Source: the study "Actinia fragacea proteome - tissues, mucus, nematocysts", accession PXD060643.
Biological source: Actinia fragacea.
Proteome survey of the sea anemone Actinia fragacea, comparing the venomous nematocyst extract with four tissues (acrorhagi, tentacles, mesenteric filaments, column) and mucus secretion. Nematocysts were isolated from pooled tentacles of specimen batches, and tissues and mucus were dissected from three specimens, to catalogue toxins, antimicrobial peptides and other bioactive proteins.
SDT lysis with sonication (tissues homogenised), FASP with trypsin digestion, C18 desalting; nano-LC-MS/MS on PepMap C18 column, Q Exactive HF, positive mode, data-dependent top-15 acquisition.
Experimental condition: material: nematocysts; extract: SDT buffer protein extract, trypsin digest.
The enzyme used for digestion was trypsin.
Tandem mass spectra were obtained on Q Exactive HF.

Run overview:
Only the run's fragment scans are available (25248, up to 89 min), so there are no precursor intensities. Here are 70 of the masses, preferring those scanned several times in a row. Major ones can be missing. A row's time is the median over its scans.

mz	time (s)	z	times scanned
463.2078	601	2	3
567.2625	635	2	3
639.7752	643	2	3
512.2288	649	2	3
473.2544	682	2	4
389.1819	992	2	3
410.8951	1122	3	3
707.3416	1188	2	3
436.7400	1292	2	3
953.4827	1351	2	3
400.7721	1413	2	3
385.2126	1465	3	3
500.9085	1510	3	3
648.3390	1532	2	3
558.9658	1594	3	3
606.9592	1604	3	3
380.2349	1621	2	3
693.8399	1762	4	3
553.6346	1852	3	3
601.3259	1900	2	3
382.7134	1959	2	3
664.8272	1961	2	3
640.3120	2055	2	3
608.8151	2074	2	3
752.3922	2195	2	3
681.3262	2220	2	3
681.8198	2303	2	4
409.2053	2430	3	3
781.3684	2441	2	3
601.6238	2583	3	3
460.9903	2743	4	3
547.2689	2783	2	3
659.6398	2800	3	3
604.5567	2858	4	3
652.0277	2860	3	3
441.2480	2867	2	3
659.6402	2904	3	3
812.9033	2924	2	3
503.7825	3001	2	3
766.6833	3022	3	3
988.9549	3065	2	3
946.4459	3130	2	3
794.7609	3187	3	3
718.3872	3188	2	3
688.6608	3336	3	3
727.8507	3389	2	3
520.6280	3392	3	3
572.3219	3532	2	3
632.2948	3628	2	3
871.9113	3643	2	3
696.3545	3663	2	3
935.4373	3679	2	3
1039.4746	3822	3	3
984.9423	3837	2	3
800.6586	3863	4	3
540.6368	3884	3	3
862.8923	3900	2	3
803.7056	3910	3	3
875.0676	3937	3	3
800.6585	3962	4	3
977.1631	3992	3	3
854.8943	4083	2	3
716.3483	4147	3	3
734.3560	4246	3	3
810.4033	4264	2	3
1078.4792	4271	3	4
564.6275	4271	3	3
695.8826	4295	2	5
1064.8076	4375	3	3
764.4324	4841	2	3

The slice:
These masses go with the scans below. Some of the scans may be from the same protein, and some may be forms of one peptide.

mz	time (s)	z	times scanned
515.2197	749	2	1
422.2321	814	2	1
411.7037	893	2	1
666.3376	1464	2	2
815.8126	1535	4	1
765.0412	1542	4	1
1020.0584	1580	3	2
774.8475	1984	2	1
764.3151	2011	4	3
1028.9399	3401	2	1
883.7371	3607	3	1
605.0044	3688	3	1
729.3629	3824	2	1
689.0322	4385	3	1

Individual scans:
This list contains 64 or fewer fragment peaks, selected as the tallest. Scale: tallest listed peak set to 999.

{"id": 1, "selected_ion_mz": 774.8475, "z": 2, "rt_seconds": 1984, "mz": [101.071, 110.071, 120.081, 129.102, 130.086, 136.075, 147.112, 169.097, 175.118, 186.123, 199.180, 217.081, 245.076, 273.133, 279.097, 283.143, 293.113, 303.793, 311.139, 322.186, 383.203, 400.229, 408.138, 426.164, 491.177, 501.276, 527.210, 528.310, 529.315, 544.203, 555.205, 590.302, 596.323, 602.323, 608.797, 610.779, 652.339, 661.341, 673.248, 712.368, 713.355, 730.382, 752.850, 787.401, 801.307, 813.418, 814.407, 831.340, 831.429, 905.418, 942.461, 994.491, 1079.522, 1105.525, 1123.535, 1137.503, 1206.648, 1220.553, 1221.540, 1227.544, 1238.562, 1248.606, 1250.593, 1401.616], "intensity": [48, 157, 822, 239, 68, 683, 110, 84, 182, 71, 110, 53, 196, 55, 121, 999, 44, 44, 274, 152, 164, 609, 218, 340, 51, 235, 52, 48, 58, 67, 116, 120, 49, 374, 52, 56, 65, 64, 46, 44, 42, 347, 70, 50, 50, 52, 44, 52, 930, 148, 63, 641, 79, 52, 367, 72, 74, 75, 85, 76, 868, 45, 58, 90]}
Leading candidate: FYDEYTQTTPQR (90%)
Peak annotations: y1 +R at 175.118 | y3 +PQ at 400.229 | y4 +T at 501.276 | y5 +T at 602.323 | y6 +Q at 730.382 | y7 +T at 831.429 | y8 +Y at 994.491 | y9 +E at 1123.535 | y10 +D at 1238.562 | y11 +Y at 1401.616 | b2 +FY at 311.139 | b3 +D at 426.164 | b4 +E at 555.205 | y3-17 at 383.203 | y6-18 at 712.368 | y6-17 at 713.355 | y7-18 at 813.418 | y7-17 at 814.407 | y9-18 at 1105.525 | y10-18 at 1220.553 | y10-17 at 1221.540 | y10-18^2+ at 610.779 | b6-18 at 801.307 | a2 at 283.143 | a4 at 527.210 | DE-28 internal at 217.081 | DE internal at 245.076 | YD internal at 279.097 | EY internal at 293.113 | YDE internal at 408.138 | immonium Q at 101.071 | immonium F at 120.081 | immonium Y at 136.075

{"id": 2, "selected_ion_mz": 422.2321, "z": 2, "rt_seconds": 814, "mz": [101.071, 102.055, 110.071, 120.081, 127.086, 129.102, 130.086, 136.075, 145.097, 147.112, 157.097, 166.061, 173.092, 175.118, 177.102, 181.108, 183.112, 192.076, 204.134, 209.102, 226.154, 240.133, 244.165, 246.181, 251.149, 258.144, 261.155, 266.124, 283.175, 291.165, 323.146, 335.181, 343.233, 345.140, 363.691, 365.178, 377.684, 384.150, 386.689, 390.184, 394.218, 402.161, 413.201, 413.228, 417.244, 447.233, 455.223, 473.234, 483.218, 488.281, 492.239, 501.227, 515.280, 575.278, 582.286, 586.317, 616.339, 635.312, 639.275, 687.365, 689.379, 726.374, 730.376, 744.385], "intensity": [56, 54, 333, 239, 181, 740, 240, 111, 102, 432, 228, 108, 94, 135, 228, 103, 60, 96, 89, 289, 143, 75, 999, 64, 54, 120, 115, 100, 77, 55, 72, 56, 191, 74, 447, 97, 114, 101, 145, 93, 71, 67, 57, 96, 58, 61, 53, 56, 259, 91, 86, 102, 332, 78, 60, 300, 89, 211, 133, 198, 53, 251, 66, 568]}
Leading candidate: VGTAGDVPK (99%)
Peak annotations: y1 +K at 147.112 | y2 +P at 244.165 | y3 +V at 343.233 | y5 +GD at 515.280 | y6 +A at 586.317 | y7 +T at 687.365 | y8 +G at 744.385 | b2 +VG at 157.097 | b3 +T at 258.144 | b6 +AGD at 501.227 | y1-17 at 130.086 | y2-18 at 226.154 | y7-18^2+ at 335.181 | y8-18 at 726.374 | y8-18^2+ at 363.691 | b3-18 at 240.133 | b6-18 at 483.218 | b7-18 at 582.286 | a2 at 129.102 | a6 at 473.234 | precursor-18^2+ at 413.228 | TA-28 internal at 145.097 | TA internal at 173.092 | TAGD internal at 345.140

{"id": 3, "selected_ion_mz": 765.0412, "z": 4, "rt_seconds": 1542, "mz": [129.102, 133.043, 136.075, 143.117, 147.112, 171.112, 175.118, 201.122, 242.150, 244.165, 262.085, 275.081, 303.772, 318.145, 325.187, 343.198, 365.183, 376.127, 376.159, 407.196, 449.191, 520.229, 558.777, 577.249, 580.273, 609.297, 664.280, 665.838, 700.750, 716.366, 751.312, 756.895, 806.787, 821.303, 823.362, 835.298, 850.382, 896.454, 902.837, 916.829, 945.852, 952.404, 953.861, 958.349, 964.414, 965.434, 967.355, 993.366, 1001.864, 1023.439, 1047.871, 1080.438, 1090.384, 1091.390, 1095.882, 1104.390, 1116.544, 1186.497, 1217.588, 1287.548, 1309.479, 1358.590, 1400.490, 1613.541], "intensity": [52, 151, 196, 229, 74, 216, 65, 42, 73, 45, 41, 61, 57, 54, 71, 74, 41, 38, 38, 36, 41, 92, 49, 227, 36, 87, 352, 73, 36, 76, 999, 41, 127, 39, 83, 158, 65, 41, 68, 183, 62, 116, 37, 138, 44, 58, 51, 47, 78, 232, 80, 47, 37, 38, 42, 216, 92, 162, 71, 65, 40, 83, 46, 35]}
Leading candidate: AVC[+57.0215]C[+57.0215]SDHIHC[+57.0215]C[+57.0215]PNGYTC[+57.0215]DVSSGAC[+57.0215]NR (90%)
Peak annotations: y1 +R at 175.118 | y3 +C[+57.0215]N at 449.191 | y4 +A at 520.229 | y5 +G at 577.249 | y6 +S at 664.280 | y7 +S at 751.312 | y7^2+ at 376.159 | y8 +V at 850.382 | b2 +AV at 171.112 | b9 at 1080.438 | b11 +C[+57.0215]C[+57.0215] at 1400.490 | b11^2+ at 700.750 | b18^2+ at 1104.390 | b16-17^2+ at 958.349 | b18-17^2+ at 1095.882 | a2 at 143.117 | TC[+57.0215] internal at 262.085 | C[+57.0215]N internal at 275.081 | SGAC[+57.0215] internal at 376.127 | immonium C(cam) at 133.043 | immonium Y at 136.075

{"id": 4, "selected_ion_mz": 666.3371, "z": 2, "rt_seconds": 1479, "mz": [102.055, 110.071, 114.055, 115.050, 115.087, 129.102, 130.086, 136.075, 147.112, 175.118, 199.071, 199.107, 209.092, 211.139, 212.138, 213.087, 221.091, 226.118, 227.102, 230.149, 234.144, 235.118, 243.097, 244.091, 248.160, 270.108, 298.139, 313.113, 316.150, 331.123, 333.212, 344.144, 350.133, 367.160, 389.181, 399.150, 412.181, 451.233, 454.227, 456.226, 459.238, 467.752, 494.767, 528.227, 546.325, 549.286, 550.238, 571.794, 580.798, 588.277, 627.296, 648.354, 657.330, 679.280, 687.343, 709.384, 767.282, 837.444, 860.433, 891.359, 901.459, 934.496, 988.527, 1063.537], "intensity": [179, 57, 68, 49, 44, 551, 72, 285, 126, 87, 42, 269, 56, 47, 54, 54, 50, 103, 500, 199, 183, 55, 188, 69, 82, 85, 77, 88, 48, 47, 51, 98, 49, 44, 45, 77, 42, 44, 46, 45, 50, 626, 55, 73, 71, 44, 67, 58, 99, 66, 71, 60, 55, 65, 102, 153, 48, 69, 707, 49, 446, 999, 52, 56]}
Leading candidate: GGESVPLDEQATK as its M+1 isotope (80%)
Peak annotations: y1 +K at 147.112 | y2 +T at 248.160 | y8 at 901.459 | y8^2+ at 451.233 | b2 +GG at 115.050 | b3 +E at 244.091 | b4 +S at 331.123 | y1-18 at 129.102 | y1-17 at 130.086 | y2-18 at 230.149 | b4-18 at 313.113 | b5-18 at 412.181 | immonium E at 102.055

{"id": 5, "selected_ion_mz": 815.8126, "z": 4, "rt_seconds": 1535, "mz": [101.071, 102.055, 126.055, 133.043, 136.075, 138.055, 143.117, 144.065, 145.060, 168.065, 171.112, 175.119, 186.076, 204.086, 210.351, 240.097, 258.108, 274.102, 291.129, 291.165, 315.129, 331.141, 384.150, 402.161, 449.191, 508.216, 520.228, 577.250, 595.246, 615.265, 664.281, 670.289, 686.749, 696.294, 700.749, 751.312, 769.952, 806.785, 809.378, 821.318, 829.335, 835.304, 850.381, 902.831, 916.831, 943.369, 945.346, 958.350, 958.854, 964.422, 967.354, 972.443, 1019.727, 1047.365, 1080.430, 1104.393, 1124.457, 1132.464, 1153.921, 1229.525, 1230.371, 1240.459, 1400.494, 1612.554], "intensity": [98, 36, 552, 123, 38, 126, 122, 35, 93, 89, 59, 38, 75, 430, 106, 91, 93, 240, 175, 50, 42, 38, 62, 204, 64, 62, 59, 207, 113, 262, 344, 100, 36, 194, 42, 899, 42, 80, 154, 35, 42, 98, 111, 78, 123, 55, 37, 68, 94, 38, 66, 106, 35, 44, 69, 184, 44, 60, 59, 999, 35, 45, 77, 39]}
Leading candidate: AVC[+57.0215]C[+57.0215]SDHIHC[+57.0215]C[+57.0215]PNGYTC[+57.0215]DVSSGAC[+57.0215]NR with O-linked sugar of composition HexNAc1 (+203.079 Da) (unlocalised) (90%)
Peak annotations: y1 +R at 175.119 | y3 +C[+57.0215]N at 449.191 | y4 +A at 520.228 | y5 +G at 577.250 | y6 +S at 664.281 | y7 +S at 751.312 | y8 +V at 850.381 | y15^2+ at 829.335 | b2 +AV at 171.112 | b3 +C[+57.0215] at 331.141 | b8 at 943.369 | b9 +H at 1080.430 | b10 +C[+57.0215] at 1240.459 | b11 +C[+57.0215] at 1400.494 | b11^2+ at 700.749 | b18^2+ at 1104.393 | b19^2+ +V at 1153.921 | b16-17^2+ at 958.350 | a2 at 143.117 | HexNAc fragment at 138.055 | HexNAc fragment at 144.065 | HexNAc-2H2O at 168.065 | HexNAc-H2O at 186.076 | HexNAc at 204.086 | Y0^3+ at 1019.727 | SG internal at 145.060 | immonium C(cam) at 133.043 | immonium Y at 136.075 | b16-17^2+ isotope at 958.854

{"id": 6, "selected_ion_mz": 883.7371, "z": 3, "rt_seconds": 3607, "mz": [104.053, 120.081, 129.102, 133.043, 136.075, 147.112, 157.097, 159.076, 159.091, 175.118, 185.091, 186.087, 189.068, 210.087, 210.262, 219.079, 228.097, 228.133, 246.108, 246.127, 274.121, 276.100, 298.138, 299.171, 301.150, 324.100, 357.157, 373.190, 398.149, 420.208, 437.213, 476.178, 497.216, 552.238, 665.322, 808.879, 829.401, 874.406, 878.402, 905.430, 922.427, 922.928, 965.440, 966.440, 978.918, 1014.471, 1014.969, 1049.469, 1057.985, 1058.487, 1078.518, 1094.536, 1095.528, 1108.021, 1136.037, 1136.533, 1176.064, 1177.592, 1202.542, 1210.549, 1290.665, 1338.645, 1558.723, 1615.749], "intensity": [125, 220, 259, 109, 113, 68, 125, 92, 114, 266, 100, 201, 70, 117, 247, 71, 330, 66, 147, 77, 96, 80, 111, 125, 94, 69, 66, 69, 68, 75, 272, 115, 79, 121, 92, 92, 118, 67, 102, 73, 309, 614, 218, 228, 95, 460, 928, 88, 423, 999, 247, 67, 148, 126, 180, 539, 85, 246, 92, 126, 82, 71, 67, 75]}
Leading candidate: ASSMGVSPSPM[+15.9949]GGYKDNSTLIDFDR as its M+1 isotope (95%); ASSMGVSPSP[+15.9949]MGGYKDNSTLIDFDR as its M+1 isotope (5%)
Peak annotations (best match): y1 +R at 175.118 | y3 +FD at 437.213 | y4 +D at 552.238 | y5 +I at 665.322 | y15^2+ at 874.406 | y16^2+ +P at 922.928 | y17^2+ +S at 966.440 | y18^2+ +P at 1014.969 | y19^2+ +S at 1058.487 | y20^2+ +V at 1108.021 | y21^2+ +G at 1136.533 | b2 +AS at 159.076 | b3 +S at 246.108 | y19-18^2+ at 1049.469 | b3-18 at 228.097 | GV-28 internal at 129.102 | GV internal at 157.097 | SP internal at 185.091 | MG internal at 189.068 | SM internal at 219.079 | SMG internal at 276.100 | immonium M at 104.053 | immonium F at 120.081 | immonium Y at 136.075

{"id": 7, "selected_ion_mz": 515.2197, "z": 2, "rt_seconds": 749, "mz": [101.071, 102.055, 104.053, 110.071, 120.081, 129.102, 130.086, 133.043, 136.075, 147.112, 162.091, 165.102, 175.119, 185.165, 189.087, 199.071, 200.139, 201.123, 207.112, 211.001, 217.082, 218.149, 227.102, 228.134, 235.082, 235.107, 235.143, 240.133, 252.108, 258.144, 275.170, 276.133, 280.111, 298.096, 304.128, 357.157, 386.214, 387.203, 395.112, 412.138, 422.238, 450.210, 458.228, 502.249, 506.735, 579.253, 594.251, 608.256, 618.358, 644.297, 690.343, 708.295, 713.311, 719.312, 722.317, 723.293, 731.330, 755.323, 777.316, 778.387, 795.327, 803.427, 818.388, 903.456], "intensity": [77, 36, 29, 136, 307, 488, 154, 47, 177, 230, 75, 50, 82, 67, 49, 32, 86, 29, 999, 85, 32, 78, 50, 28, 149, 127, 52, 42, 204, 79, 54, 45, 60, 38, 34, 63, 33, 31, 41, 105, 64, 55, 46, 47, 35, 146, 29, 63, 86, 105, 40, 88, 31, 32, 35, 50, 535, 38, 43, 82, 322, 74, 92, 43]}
Leading candidate: SFSEEQM[+15.9949]R (99%)
Peak annotations: y1 +R at 175.119 | y3 +QM[+15.9949] at 450.210 | y4 +E at 579.253 | y6 +SE at 795.327 | b2 +SF at 235.107 | y3-64 at 386.214 | y5-64 at 644.297 | y6-64 at 731.330 | y6-18 at 777.316 | b3-18 at 304.128 | a2 at 207.112 | immonium Q at 101.071 | immonium E at 102.055 | immonium M at 104.053 | immonium F at 120.081
Probably co-isolated: NHC[+57.0215]PVFQK, 2+, precursor 515.25. Ions: y1 at 147.112 | b2 at 252.108 | y2 at 275.170 | b3 at 412.138 | y3 at 422.238 | b5 at 608.256 | y5 at 618.358 | b6 at 755.323 | y6 at 778.387

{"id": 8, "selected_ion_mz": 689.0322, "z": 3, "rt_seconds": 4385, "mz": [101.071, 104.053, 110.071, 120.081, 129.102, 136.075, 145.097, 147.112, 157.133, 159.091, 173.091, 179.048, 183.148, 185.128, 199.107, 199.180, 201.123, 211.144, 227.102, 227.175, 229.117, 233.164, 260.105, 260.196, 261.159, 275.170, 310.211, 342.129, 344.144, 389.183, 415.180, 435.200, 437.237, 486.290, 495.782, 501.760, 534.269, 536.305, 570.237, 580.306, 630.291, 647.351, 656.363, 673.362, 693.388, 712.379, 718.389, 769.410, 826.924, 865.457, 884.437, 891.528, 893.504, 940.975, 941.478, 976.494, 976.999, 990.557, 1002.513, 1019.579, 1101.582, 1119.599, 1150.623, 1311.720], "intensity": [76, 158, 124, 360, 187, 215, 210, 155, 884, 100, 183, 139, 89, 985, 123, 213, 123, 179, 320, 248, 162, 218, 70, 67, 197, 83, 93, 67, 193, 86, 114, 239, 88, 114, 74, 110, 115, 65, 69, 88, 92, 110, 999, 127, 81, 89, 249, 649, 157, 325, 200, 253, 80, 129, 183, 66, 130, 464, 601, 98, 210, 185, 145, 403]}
Leading candidate: IALDDPEPLVHFALVC[+57.0215]GAK (99%)
Peak annotations: y1 +K at 147.112 | y3 +GA at 275.170 | y4 +C[+57.0215] at 435.200 | y5 +V at 534.269 | y6 +L at 647.351 | y7 +A at 718.389 | y8 +F at 865.457 | y9 +H at 1002.513 | y9^2+ at 501.760 | y10 +V at 1101.582 | y12 +PL at 1311.720 | y12^2+ at 656.363 | y14^2+ +PE at 769.410 | y15^2+ +D at 826.924 | y16^2+ +D at 884.437 | y17^2+ +L at 940.975 | y18^2+ +A at 976.494 | b2 +IA at 185.128 | y1-18 at 129.102 | y2-17 at 201.123 | a2 at 157.133 | PL-28 internal at 183.148 | PE-28 internal at 199.107 | PL internal at 211.144 | PE internal at 227.102 | LD internal at 229.117 | VC[+57.0215] internal at 260.105 | PLV internal at 310.211 | DPE internal at 342.129 | LDD internal at 344.144 | ALDD internal at 415.180 | PEPL internal at 437.237 | PEPLV internal at 536.305 | PEPLVH internal at 673.362 | immonium H at 110.071 | immonium F at 120.081 | y17^2+ isotope at 941.478 | y18^2+ isotope at 976.999

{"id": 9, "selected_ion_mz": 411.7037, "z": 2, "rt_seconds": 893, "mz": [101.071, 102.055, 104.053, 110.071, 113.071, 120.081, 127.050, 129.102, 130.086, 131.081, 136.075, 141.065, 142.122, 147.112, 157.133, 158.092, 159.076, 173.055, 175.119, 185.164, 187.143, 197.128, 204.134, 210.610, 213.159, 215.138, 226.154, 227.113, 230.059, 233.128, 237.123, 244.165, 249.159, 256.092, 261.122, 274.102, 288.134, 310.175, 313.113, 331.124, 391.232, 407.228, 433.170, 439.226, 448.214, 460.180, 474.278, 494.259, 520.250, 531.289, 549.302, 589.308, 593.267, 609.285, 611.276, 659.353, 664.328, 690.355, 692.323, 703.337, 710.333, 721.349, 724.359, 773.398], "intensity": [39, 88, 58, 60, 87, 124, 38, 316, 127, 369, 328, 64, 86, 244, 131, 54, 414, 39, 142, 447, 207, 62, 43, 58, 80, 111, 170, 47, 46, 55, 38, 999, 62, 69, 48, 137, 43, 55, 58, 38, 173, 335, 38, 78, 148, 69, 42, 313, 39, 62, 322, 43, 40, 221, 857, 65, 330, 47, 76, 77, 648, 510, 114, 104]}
Leading candidate: TDNTLMK (40%); TSQDPFK (20%)
Peak annotations (best match): y1 +K at 147.112 | y3 +LM at 391.232 | y6 +DNT at 721.349 | b3 +TDN at 331.124 | y1-18 at 129.102 | y1-17 at 130.086 | y2-17 at 261.122 | y4-18 at 474.278 | y5-17 at 589.308 | y6-18 at 703.337 | b3-18 at 313.113 | immonium M at 104.053

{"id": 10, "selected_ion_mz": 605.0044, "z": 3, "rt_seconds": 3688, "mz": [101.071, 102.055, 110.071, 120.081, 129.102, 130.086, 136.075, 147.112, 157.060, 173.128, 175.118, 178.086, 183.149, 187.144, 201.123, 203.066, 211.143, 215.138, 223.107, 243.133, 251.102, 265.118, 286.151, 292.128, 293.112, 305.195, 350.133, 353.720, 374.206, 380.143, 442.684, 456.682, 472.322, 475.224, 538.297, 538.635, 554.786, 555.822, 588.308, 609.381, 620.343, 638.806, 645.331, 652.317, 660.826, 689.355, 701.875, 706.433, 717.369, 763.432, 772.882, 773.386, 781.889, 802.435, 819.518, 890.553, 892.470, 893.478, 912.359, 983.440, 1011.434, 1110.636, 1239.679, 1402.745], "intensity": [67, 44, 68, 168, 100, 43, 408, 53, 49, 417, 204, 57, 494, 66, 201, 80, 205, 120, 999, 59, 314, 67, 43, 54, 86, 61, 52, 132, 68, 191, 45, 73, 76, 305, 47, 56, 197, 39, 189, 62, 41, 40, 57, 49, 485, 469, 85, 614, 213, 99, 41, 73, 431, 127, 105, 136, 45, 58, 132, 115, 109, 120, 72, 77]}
Leading candidate: no reliable match

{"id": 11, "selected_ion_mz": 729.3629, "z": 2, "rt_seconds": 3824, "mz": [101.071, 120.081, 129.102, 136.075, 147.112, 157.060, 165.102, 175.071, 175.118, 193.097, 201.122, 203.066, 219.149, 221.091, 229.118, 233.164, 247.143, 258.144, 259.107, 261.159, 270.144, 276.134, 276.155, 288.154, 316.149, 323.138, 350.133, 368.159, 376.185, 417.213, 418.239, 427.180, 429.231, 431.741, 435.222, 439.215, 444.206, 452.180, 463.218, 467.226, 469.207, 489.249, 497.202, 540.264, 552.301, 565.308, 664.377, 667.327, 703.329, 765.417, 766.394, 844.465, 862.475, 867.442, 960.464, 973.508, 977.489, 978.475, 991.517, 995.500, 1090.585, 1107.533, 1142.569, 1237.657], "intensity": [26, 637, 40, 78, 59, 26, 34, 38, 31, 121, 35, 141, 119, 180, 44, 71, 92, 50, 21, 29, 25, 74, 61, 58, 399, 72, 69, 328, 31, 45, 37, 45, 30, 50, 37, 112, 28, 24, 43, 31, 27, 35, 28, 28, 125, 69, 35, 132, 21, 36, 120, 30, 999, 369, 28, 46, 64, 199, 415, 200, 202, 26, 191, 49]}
Leading candidate: SDLFQTVDLYEK (99%)
Peak annotations: y1 +K at 147.112 | y2 +E at 276.155 | y3 +Y at 439.215 | y4 +L at 552.301 | y5 +D at 667.327 | y6 +V at 766.394 | y7 +T at 867.442 | y8 +Q at 995.500 | y9 +F at 1142.569 | b2 +SD at 203.066 | b3 +L at 316.149 | b4 +F at 463.218 | y1-18 at 129.102 | y2-18 at 258.144 | y8-18 at 977.489 | y8-17 at 978.475 | y8-18^2+ at 489.249 | a2 at 175.071 | a3 at 288.154 | a4 at 435.222 | TV internal at 201.122 | DL internal at 229.118 | LF-28 internal at 233.164 | LF internal at 261.159 | FQ internal at 276.134 | DLF internal at 376.185 | TVDL internal at 429.231 | QTVD internal at 444.206 | immonium Q at 101.071 | immonium F at 120.081 | immonium Y at 136.075

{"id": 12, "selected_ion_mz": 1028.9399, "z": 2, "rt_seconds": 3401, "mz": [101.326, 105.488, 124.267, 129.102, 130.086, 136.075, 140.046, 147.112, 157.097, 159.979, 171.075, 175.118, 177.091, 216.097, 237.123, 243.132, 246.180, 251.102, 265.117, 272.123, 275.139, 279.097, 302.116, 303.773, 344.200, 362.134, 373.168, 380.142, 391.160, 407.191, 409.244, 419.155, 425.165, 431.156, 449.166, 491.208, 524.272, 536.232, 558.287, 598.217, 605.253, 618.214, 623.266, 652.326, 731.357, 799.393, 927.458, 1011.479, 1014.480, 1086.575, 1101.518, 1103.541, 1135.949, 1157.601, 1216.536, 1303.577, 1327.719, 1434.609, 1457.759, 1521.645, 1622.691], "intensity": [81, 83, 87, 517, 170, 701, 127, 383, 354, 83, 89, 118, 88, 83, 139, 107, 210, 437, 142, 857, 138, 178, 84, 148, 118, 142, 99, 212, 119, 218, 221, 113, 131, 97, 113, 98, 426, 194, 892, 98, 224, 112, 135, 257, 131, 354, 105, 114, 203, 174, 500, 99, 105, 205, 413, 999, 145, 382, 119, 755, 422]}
Leading candidate: GVDYTAM[+15.9949]SDSSQFQDYVK (99%)
Peak annotations: y1 +K at 147.112 | y2 +V at 246.180 | y3 +Y at 409.244 | y4 +D at 524.272 | y5 +Q at 652.326 | y6 +F at 799.393 | y7 +Q at 927.458 | y8 +S at 1014.480 | y9 +S at 1101.518 | y10 +D at 1216.536 | y11 +S at 1303.577 | y13 +AM[+15.9949] at 1521.645 | y14 +T at 1622.691 | b2 +GV at 157.097 | b3 +D at 272.123 | b5 +YT at 536.232 | y1-17 at 130.086 | a2 at 129.102 | SQ internal at 216.097 | YT-28 internal at 237.123 | DY-28 internal at 251.102 | YT internal at 265.117 | DY internal at 279.097 | DYT-18 internal at 362.134 | DYT internal at 380.142 | FQD internal at 391.160 | immonium Y at 136.075

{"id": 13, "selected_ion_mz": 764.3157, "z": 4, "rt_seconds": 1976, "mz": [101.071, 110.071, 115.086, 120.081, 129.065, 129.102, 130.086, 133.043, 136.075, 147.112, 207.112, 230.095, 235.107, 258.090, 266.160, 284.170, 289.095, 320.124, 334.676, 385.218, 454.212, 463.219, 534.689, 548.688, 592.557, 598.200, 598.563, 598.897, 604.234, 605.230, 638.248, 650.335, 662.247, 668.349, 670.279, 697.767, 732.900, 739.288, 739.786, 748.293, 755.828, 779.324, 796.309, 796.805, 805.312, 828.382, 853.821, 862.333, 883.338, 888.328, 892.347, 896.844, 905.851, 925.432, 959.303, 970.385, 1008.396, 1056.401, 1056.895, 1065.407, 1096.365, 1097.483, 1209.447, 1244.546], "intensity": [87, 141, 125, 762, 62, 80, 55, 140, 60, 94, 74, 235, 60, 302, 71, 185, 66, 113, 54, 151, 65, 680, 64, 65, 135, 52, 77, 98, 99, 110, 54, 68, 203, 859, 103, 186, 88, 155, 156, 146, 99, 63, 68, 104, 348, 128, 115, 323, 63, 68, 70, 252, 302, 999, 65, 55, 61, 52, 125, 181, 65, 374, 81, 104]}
Leading candidate: not identified

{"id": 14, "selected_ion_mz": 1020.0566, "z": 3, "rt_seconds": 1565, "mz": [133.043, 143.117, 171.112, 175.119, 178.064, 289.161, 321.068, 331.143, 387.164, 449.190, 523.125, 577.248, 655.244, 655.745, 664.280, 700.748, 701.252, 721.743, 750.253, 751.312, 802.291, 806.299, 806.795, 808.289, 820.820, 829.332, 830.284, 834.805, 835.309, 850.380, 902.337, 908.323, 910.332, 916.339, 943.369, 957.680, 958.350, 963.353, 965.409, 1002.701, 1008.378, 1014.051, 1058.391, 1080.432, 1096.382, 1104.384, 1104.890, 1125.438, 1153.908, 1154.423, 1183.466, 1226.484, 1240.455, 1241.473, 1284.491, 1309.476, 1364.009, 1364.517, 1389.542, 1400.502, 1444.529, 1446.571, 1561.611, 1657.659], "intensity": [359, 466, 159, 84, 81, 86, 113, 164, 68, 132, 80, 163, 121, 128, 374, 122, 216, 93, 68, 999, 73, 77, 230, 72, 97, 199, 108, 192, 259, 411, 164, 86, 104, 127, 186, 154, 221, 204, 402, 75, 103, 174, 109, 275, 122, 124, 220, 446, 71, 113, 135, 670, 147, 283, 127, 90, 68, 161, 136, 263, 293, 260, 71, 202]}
Compared with scan 3, the neutral mass is about 1.01 Da heavier. Shared peaks include scan 3's b11, b11^2+, y1, y3, y5, y6, y7 and y8. Shifted by that mass, divided by the ion's charge: that scan's b18^2+ to 1104.890.
Leading candidate: AVC[+57.0215]C[+57.0215]SDHIHC[+57.0215]C[+57.0215]PN[+0.9840]GYTC[+57.0215]DVSSGAC[+57.0215]NR (65%); AVC[+57.0215]C[+57.0215]SDHIHC[+57.0215]C[+57.0215]PNGYTC[+57.0215]DVSSGAC[+57.0215]NR as its M+1 isotope (30%)
Peak annotations (best match): y1 +R at 175.119 | y2 +N at 289.161 | y3 +C[+57.0215] at 449.190 | y5 +GA at 577.248 | y6 +S at 664.280 | y7 +S at 751.312 | y8 +V at 850.380 | y9 +D at 965.409 | y10 +C[+57.0215] at 1125.438 | y11 +T at 1226.484 | y12 +Y at 1389.542 | y13 +G at 1446.571 | y14 +N[+0.9840] at 1561.611 | y18^2+ at 1058.391 | y20^2+ +HI at 1183.466 | y22^2+ +SD at 1284.491 | y23^2+ +C[+57.0215] at 1364.517 | y24^2+ +C[+57.0215] at 1444.529 | y24^3+ at 963.353 | b2 +AV at 171.112 | b3 +C[+57.0215] at 331.143 | b7 at 830.284 | b8 +I at 943.369 | b9 +H at 1080.432 | b10 +C[+57.0215] at 1240.455 | b11 +C[+57.0215] at 1400.502 | b11^2+ at 700.748 | b13^2+ +PN[+0.9840] at 806.795 | b14^2+ +G at 835.309 | b18^2+ at 1104.890 | b19^2+ +V at 1154.423 | b21^2+ +SS at 1241.473 | y15-18^2+ at 820.820 | b15-17^2+ at 908.323 | b16-18^2+ at 958.350 | b18-17^2+ at 1096.382 | a2 at 143.117 | a7 at 802.291 | precursor-18^3+ at 1014.051 | C[+57.0215]C[+57.0215] internal at 321.068 | C[+57.0215]C[+57.0215]SD internal at 523.125 | immonium C(cam) at 133.043

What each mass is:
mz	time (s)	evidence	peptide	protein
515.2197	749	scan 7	SFSEEQM[+15.9949]R	Transgelin-3-like (A0A6P8H9H3)
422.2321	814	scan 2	VGTAGDVPK	Syntaxin-7 (A0A6P8HSN2)
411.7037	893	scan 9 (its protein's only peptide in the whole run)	TDNTLMK (only a guess)	Endothelial PAS domain-containing protein 1-like (A0A6P8IXK7), if the peptide is right (rests on one peptide)
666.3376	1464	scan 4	GGESVPLDEQATK as its M+1 isotope (uncertain)	Kinesin heavy chain (A0A6P8I266), if the peptide is right
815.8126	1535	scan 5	AVC[+57.0215]C[+57.0215]SDHIHC[+57.0215]C[+57.0215]PNGYTC[+57.0215]DVSSGAC[+57.0215]NR with O-linked sugar of composition HexNAc1 (+203.079 Da) (unlocalised)	Progranulin-like (A0A6P8IC93)
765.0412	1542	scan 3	AVC[+57.0215]C[+57.0215]SDHIHC[+57.0215]C[+57.0215]PNGYTC[+57.0215]DVSSGAC[+57.0215]NR	Progranulin-like (A0A6P8IC93)
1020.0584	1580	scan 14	AVC[+57.0215]C[+57.0215]SDHIHC[+57.0215]C[+57.0215]PN[+0.9840]GYTC[+57.0215]DVSSGAC[+57.0215]NR (uncertain)	Progranulin-like (A0A6P8IC93)
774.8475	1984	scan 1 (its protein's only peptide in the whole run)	FYDEYTQTTPQR	Dolichyl-diphosphooligosaccharide--protein glycosyltransferase subunit DAD1 (A0A6P8IYC7) (rests on one peptide)
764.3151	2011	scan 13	unknown	-
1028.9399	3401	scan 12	GVDYTAM[+15.9949]SDSSQFQDYVK	Uncharacterized protein LOC116287451 (A0A6P8H310)
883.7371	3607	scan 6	ASSMGVSPSPM[+15.9949]GGYKDNSTLIDFDR as its M+1 isotope (site uncertain)	Syntaxin-7 (A0A6P8HSN2)
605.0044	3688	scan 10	unknown	-
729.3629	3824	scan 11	SDLFQTVDLYEK	Transgelin-3-like (A0A6P8H9H3)
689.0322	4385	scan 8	IALDDPEPLVHFALVC[+57.0215]GAK	Uncharacterized protein LOC116287451 (A0A6P8H310)

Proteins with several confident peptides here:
- Scans 2 and 6: 2 peptides of Syntaxin-7 (LOC116294718, A0A6P8HSN2, Actinia tenebrosa). These scans cover residues 48-56 and 131-155 of its 270 residues.
- Scans 7 and 11: 2 peptides of Transgelin-3-like (LOC116290246, A0A6P8H9H3, Actinia tenebrosa). These scans cover residues 103-114 and 152-159 of its 167 residues.
- Scans 8 and 12: 2 peptides of Uncharacterized protein LOC116287451 (LOC116287451, A0A6P8H310, Actinia tenebrosa). These scans cover residues 252-269 and 364-382 of its 482 residues.